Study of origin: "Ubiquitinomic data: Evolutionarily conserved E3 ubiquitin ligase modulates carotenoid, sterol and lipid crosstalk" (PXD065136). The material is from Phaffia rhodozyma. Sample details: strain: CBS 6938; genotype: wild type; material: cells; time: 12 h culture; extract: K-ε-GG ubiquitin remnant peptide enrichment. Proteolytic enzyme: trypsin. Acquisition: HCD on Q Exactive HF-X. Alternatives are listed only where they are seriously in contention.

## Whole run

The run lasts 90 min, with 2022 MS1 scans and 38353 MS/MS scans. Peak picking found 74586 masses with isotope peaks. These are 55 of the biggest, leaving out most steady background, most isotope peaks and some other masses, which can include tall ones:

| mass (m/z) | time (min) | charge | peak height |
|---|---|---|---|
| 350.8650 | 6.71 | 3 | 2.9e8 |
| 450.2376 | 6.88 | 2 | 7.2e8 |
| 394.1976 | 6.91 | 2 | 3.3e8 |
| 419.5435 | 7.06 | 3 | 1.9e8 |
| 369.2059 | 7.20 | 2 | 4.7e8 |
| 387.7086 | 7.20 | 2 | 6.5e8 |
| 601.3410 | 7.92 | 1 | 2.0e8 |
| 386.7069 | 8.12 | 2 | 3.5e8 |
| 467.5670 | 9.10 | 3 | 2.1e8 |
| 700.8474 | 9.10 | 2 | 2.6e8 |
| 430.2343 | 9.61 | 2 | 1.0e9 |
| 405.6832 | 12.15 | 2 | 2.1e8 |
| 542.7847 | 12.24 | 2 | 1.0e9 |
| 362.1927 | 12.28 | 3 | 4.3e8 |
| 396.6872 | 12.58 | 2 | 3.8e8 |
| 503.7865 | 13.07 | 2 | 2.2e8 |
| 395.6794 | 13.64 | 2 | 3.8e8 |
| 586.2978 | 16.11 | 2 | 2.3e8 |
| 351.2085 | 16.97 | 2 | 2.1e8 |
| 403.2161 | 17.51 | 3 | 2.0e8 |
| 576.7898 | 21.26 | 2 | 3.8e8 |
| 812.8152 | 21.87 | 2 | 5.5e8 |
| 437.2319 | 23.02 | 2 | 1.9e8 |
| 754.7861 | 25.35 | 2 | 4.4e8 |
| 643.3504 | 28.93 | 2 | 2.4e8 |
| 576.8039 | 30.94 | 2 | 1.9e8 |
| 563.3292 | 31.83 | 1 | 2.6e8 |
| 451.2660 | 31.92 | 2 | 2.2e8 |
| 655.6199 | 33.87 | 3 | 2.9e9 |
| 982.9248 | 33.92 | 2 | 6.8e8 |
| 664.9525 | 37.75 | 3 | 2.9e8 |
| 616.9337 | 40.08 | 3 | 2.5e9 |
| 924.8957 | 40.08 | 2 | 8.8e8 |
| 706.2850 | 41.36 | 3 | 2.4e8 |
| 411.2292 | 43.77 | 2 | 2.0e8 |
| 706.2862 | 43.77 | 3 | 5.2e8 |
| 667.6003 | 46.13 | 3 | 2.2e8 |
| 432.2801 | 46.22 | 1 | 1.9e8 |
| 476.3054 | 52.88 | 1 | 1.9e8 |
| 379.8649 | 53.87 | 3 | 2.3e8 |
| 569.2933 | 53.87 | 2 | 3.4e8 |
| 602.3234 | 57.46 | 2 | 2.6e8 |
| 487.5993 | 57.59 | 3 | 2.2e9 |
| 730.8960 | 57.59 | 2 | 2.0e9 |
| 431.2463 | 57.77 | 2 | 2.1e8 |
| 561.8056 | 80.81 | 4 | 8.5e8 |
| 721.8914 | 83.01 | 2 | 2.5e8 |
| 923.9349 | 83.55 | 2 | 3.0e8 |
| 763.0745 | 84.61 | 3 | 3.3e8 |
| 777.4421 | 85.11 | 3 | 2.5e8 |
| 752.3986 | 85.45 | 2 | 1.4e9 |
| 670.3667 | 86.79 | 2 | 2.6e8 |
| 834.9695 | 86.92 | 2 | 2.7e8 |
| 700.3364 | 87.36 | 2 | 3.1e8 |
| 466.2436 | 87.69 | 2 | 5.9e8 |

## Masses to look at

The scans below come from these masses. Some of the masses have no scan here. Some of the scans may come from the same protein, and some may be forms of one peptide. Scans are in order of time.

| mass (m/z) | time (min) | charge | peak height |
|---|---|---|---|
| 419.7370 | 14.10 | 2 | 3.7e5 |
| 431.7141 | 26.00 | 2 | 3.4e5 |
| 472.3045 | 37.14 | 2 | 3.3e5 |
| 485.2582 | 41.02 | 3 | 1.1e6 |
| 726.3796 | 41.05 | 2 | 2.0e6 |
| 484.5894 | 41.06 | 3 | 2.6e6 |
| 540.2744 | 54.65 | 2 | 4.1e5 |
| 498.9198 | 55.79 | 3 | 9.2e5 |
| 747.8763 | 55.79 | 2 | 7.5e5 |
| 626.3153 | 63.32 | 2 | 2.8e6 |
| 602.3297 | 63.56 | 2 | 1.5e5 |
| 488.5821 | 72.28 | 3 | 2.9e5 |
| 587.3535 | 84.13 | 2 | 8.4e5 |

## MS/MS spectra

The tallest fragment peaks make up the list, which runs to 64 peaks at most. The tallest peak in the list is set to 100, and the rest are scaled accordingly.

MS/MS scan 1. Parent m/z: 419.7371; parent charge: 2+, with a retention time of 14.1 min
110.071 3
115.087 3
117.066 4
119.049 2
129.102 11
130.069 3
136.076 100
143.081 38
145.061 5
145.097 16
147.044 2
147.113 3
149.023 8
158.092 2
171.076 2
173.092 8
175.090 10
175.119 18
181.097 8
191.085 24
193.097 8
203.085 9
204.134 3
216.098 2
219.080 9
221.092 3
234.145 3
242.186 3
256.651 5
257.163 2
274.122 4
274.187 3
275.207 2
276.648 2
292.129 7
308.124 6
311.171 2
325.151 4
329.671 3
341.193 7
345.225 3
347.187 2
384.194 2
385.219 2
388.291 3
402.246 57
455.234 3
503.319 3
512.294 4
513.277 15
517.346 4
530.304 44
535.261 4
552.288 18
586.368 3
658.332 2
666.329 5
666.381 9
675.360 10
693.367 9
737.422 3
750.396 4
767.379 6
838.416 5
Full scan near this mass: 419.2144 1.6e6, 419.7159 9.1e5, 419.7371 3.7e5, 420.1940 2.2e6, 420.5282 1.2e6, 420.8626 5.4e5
Sequence: TAYDLKK
ID confidence: 99%
From: Proline iminopeptidase (A0A0F7SJ22, Phaffia rhodozyma)
Assigned peaks: 147.113: y1; 275.207: y2; 388.291: y3; 503.319: y4; 666.381: y5; 737.422: y6; 173.092: b2; 129.102: y1-H2O; 145.097: a2; 136.076: immonium Y
Probable co-eluting peptide: SGYQGAVR [z=2] - 145.061: b2; 175.119: y1; 274.187: y2; 308.124: b3; 345.225: y3; 402.246: y4; 530.304: y5; 693.367: y6

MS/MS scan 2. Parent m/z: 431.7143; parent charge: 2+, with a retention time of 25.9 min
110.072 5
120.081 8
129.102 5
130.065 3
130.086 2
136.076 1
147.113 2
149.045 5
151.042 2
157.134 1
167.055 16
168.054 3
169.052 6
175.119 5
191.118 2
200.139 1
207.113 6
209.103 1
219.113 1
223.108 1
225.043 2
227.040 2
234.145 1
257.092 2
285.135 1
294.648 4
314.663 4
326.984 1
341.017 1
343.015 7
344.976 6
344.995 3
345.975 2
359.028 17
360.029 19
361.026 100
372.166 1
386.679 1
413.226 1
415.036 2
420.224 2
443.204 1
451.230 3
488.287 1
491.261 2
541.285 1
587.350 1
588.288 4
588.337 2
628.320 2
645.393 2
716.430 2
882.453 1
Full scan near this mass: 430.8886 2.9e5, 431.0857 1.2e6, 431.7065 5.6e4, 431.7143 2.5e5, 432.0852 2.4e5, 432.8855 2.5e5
Sequence: SFHAWSK
ID confidence: 90%
From: Asteroid (A0A0F7SI22, Phaffia rhodozyma)
Assigned peaks: 147.113: y1; 234.145: y2; 420.224: y3; 491.261: y4; 628.320: y5; 314.663: y5++; 372.166: b3; 443.204: b4; 129.102: y1-H2O; 130.086: y1-NH3; 207.113: a2; 110.072: immonium H; 120.081: immonium F

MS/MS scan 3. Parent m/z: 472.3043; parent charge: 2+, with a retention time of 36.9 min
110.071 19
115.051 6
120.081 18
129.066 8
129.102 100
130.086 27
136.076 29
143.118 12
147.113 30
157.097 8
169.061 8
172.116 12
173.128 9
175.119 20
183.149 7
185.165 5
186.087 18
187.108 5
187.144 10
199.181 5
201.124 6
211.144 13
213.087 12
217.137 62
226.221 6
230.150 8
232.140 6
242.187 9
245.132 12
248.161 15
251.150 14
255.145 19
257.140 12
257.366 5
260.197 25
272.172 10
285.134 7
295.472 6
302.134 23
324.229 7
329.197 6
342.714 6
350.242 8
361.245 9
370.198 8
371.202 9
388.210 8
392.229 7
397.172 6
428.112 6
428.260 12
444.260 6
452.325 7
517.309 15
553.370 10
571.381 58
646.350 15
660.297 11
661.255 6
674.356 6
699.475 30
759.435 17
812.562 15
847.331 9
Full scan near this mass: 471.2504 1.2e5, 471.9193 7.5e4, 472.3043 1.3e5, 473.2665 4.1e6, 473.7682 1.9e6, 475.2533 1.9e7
Sequence: MLKPILTK
ID confidence: 99%
From: Thioredoxin-like protein (A0A0F7STV2, Phaffia rhodozyma)
Assigned peaks: 147.113: y1; 248.161: y2; 361.245: y3; 571.381: y5; 699.475: y6; 350.242: y6++; 812.562: y7; 245.132: b2; 129.102: y1-H2O; 130.086: y1-NH3; 230.150: y2-H2O; 553.370: y5-H2O; 217.137: a2; 324.229: internal PIL; 452.325: internal LKPI

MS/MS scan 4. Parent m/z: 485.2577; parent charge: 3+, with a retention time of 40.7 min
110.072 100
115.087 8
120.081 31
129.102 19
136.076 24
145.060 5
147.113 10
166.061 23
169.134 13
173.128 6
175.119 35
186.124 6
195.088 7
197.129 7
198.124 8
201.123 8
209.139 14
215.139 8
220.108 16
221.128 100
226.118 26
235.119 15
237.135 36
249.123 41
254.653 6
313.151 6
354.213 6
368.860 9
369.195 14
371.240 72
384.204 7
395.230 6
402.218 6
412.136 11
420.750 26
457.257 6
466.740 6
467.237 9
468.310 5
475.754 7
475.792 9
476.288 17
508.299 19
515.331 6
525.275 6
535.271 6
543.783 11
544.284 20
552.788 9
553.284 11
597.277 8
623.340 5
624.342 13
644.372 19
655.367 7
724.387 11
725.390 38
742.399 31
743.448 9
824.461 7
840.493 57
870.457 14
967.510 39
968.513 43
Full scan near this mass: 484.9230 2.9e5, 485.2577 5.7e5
Sequence: TFVHPQSFHPVR selected as M+2
ID confidence: 99%
From: SAP18 (A0A0F7SLZ9, Phaffia rhodozyma)
Assigned peaks: 175.119: y1; 371.240: y3; 186.124: y3++; 508.299: y4; 254.653: y4++; 655.367: y5; 742.399: y6; 870.457: y7; 967.510: y8; 552.788: y9++; 368.860: y9+++; 249.123: b2; 354.213: y3-NH3; 724.387: y6-H2O; 543.783: y9-H2O++; 467.237: b4-H2O; 221.128: a2; 169.134: internal PV-CO; 197.129: internal PV; 198.124: internal PQ-CO; 209.139: internal VH-CO; 226.118: internal PQ; 235.119: internal HP; 237.135: internal VH; 313.151: internal PQS; 384.204: internal FVH; 597.277: internal PQSFH; 110.072: immonium H; 120.081: immonium F; 369.195: y9+++ 13C; 544.284: y9-H2O++ 13C; 553.284: y9++ 13C; 725.390: y6-H2O 13C; 968.513: y8 13C

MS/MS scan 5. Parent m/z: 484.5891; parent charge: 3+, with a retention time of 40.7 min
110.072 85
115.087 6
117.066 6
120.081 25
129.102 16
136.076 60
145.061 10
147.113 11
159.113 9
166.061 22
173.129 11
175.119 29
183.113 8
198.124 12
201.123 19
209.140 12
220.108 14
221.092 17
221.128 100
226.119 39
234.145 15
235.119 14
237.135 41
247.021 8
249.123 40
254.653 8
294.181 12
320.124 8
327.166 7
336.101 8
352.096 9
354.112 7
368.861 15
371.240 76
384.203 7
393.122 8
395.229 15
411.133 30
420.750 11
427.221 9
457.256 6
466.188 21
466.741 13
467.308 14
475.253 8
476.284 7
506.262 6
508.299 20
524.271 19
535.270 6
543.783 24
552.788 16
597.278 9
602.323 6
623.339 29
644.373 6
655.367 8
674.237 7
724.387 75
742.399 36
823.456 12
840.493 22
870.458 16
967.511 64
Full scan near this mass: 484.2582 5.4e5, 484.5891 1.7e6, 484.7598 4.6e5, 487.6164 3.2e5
Sequence: TFVHPQSFHPVR
ID confidence: 99%
From: SAP18 (A0A0F7SLZ9, Phaffia rhodozyma)
Assigned peaks: 175.119: y1; 371.240: y3; 508.299: y4; 254.653: y4++; 655.367: y5; 742.399: y6; 870.458: y7; 967.511: y8; 552.788: y9++; 368.861: y9+++; 602.323: y10++; 249.123: b2; 724.387: y6-H2O; 427.221: y7-NH3++; 475.253: y8-H2O++; 543.783: y9-H2O++; 221.128: a2; 198.124: internal PQ-CO; 209.140: internal VH-CO; 226.119: internal PQ; 235.119: internal HP; 237.135: internal VH; 384.203: internal FVH; 597.278: internal PQSFH; 110.072: immonium H; 120.081: immonium F

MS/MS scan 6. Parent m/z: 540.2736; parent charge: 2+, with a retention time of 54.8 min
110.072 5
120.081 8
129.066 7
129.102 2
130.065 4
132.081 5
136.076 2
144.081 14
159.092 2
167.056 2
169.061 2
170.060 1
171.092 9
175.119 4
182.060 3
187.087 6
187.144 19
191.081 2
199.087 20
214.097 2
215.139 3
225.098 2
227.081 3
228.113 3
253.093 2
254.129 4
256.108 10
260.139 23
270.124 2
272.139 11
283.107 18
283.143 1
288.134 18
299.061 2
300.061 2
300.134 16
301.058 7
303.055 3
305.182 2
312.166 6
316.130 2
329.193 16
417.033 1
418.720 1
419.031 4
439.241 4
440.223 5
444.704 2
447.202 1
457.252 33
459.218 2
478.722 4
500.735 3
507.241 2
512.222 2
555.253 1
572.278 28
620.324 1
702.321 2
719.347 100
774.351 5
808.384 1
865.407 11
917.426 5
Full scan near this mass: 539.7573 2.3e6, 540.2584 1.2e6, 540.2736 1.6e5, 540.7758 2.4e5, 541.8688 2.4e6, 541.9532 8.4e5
Sequence: TLGGMLSDASK
ID confidence: 90%
From: phosphoinositide 5-phosphatase (A0A0F7SIM0, Phaffia rhodozyma)
Assigned peaks: 305.182: y3; 507.241: y5; 620.324: y6; 808.384: y8; 865.407: y9; 215.139: b2; 129.102: y1-H2O; 187.144: a2

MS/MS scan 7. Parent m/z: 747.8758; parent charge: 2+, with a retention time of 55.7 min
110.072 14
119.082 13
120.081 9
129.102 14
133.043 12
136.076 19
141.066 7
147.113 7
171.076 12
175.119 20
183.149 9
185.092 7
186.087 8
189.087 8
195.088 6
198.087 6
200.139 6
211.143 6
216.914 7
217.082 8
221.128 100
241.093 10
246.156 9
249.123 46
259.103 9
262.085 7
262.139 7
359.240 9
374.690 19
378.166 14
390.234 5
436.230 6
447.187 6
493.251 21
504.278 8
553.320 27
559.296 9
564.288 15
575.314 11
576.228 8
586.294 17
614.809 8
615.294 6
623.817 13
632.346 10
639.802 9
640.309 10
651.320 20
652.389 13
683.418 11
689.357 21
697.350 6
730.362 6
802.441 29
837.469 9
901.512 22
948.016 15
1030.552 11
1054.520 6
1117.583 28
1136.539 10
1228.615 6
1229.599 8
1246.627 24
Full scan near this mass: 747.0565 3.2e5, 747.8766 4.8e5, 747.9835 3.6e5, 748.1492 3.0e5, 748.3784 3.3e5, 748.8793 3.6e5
Sequence: TFESEVLNANKDK
ID confidence: 99%
From: Thioredoxin-like protein (A0A0F7STV2, Phaffia rhodozyma)
Assigned peaks: 147.113: y1; 262.139: y2; 390.234: y3; 504.278: y4; 575.314: y5; 689.357: y6; 802.441: y7; 901.512: y8; 1030.552: y9; 1117.583: y10; 559.296: y10++; 1246.627: y11; 623.817: y11++; 697.350: y12++; 249.123: b2; 378.166: b3; 129.102: y1-H2O; 1228.615: y11-H2O; 1229.599: y11-NH3; 614.809: y11-H2O++; 447.187: b4-H2O; 576.228: b5-H2O; 221.128: a2; 186.087: internal NA; 189.087: internal ES-CO; 217.082: internal ES; 120.081: immonium F

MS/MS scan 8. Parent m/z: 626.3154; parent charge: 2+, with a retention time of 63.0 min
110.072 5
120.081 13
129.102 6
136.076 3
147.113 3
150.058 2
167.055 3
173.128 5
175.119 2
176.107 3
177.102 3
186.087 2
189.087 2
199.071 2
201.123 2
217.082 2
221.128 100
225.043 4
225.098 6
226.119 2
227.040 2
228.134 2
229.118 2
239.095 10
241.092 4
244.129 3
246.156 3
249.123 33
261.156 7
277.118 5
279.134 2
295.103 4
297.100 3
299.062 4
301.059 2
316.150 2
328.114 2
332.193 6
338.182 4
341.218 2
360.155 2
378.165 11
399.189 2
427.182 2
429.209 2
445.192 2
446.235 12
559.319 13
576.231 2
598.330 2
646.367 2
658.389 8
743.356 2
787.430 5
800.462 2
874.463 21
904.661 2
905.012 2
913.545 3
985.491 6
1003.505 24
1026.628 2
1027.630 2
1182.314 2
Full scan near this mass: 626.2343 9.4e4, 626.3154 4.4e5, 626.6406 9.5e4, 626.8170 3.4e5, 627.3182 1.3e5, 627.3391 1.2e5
Relative to scan 7, the neutral mass is about 243.12 Da lighter. Shared peaks include that scan's b2, b3 and y1. Shifted by that mass: scan 7's y4 to 261.156 (y2 here), y5 to 332.193 (y3 here), y6 to 446.235 (y4 here), y7 to 559.319 (y5 here), y8 to 658.389 (y6 here).
Sequence: TFESEVLNANK
ID confidence: 99%
From: Thioredoxin-like protein (A0A0F7STV2, Phaffia rhodozyma)
Assigned peaks: 147.113: y1; 261.156: y2; 332.193: y3; 446.235: y4; 559.319: y5; 658.389: y6; 787.430: y7; 874.463: y8; 1003.505: y9; 249.123: b2; 378.165: b3; 129.102: y1-H2O; 244.129: y2-NH3; 429.209: y4-NH3; 985.491: y9-H2O; 360.155: b3-H2O; 576.231: b5-H2O; 221.128: a2; 186.087: internal NA; 189.087: internal ES-CO; 199.071: internal ES-H2O; 201.123: internal EV-CO; 217.082: internal ES; 228.134: internal LN; 229.118: internal EV; 277.118: internal FE; 316.150: internal SEV; 445.192: internal ESEV; 120.081: immonium F

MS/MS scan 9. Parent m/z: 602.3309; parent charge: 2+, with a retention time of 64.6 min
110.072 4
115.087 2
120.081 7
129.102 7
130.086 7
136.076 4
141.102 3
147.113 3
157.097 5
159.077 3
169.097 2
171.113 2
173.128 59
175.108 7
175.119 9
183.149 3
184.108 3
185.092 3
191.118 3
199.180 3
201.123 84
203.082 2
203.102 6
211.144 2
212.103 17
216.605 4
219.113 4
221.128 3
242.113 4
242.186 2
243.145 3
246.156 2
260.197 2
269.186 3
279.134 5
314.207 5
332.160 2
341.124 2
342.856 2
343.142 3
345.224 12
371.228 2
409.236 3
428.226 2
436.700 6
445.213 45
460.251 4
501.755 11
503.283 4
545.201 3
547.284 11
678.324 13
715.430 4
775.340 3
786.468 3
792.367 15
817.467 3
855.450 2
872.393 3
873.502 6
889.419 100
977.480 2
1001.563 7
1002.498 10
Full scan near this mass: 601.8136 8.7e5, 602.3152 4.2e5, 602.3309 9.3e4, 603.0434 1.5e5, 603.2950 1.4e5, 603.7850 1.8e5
Sequence: TTGASALVDQLK
ID confidence: 90%
From: Pkinase-domain-containing protein (A0A0F7SWE7, Phaffia rhodozyma)
Assigned peaks: 147.113: y1; 260.197: y2; 503.283: y4; 715.430: y6; 786.468: y7; 873.502: y8; 1001.563: y10; 203.102: b2; 129.102: y1-H2O; 130.086: y1-NH3; 242.186: y2-H2O; 371.228: y3-NH3; 185.092: b2-H2O; 242.113: b3-H2O; 175.108: a2
Probable co-eluting peptide: TVIPNMSDVAR [z=2] - 175.119: y1; 201.123: b2; 246.156: y2; 314.207: b3; 345.224: y3; 460.251: y4; 547.284: y5; 678.324: y6; 792.367: y7; 889.419: y8; 1002.498: y9

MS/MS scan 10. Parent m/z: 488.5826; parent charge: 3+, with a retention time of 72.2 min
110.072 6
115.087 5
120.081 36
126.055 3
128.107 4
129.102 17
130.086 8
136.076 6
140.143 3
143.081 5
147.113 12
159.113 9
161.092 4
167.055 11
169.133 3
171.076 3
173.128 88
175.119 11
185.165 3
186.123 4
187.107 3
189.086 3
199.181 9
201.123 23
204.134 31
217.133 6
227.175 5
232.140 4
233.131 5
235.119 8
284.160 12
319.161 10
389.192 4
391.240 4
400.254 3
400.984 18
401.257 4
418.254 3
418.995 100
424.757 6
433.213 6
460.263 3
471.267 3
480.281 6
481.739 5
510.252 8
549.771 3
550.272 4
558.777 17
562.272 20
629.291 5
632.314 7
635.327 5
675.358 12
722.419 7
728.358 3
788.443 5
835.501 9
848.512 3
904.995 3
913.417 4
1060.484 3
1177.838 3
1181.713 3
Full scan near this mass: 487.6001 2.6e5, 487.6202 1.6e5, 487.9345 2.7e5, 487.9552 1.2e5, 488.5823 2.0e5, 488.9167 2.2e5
Sequence: TVFPGPHVFYN[Deamidated]GK
ID confidence: 99%
From: Asteroid (A0A0F7SI22, Phaffia rhodozyma)
Assigned peaks: 147.113: y1; 204.134: y2; 319.161: y3; 629.291: y5; 728.358: y6; 433.213: y7++; 481.739: y8++; 510.252: y9++; 558.777: y10++; 632.314: y11++; 201.123: b2; 129.102: y1-H2O; 130.086: y1-NH3; 186.123: y2-H2O; 187.107: y2-NH3; 550.272: y10-NH3++; 173.128: a2; 235.119: internal PH; 389.192: internal PGPH; 635.327: internal PGPHVF; 110.072: immonium H; 120.081: immonium F; 136.076: immonium Y

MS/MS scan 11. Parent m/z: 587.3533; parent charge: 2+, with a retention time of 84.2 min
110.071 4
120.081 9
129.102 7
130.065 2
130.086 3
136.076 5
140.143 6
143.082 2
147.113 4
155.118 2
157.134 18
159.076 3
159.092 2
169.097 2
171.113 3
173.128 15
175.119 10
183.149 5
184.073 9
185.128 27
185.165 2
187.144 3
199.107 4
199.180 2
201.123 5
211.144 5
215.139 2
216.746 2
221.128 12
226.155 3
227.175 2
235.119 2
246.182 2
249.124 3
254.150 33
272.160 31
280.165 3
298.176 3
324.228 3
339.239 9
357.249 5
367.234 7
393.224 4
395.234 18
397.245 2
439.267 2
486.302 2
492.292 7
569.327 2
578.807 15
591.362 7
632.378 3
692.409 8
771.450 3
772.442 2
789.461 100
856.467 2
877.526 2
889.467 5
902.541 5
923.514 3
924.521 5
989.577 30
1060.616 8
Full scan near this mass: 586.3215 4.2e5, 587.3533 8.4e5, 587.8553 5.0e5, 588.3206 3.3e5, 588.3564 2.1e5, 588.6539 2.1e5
Sequence: IASLPTVVAFR
ID confidence: 99%
From: Thioredoxin-like protein (A0A0F7STV2, Phaffia rhodozyma)
Assigned peaks: 175.119: y1; 393.224: y3; 492.292: y4; 591.362: y5; 692.409: y6; 789.461: y7; 395.234: y7++; 902.541: y8; 989.577: y9; 1060.616: y10; 185.128: b2; 272.160: b3; 771.450: y7-H2O; 772.442: y7-NH3; 254.150: b3-H2O; 367.234: b4-H2O; 157.134: a2; 159.076: internal AS; 171.113: internal VA; 173.128: internal SL-CO; 183.149: internal LP-CO; 199.107: internal PT; 201.123: internal SL; 211.144: internal LP; 280.165: internal SLP-H2O; 298.176: internal SLP; 397.245: internal PTVV; 120.081: immonium F

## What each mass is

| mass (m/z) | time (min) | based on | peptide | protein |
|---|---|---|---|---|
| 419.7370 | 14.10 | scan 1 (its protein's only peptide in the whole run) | TAYDLKK | Proline iminopeptidase (A0A0F7SJ22) (rests on one peptide) |
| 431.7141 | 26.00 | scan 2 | SFHAWSK | Asteroid (A0A0F7SI22) |
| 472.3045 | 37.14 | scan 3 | MLKPILTK | Thioredoxin-like protein (A0A0F7STV2) |
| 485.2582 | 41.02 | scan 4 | TFVHPQSFHPVR selected as M+2 | SAP18 (A0A0F7SLZ9) |
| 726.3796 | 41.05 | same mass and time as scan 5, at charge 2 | TFVHPQSFHPVR | SAP18 (A0A0F7SLZ9) |
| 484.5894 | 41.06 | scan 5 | TFVHPQSFHPVR | SAP18 (A0A0F7SLZ9) |
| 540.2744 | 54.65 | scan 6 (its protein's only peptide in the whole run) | TLGGMLSDASK | phosphoinositide 5-phosphatase (A0A0F7SIM0) (rests on one peptide) |
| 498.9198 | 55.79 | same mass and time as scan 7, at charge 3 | TFESEVLNANKDK | Thioredoxin-like protein (A0A0F7STV2) |
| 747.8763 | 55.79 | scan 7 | TFESEVLNANKDK | Thioredoxin-like protein (A0A0F7STV2) |
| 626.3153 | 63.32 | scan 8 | TFESEVLNANK | Thioredoxin-like protein (A0A0F7STV2) |
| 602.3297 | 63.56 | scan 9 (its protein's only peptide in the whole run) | TTGASALVDQLK | Pkinase-domain-containing protein (A0A0F7SWE7) (rests on one peptide) |
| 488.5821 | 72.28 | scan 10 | TVFPGPHVFYN[Deamidated]GK | Asteroid (A0A0F7SI22) |
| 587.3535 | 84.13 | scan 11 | IASLPTVVAFR | Thioredoxin-like protein (A0A0F7STV2) |

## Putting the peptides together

- Scans 2 and 10: 2 peptides of Asteroid (A0A0F7SI22, Phaffia rhodozyma). These scans cover residues 705-711 and 778-790 of its 895 residues.
- Scans 3, 7, 8 and 11: 4 peptides of Thioredoxin-like protein (A0A0F7STV2, Phaffia rhodozyma). These scans cover residues 38-50, 66-73 and 101-111 of its 136 residues.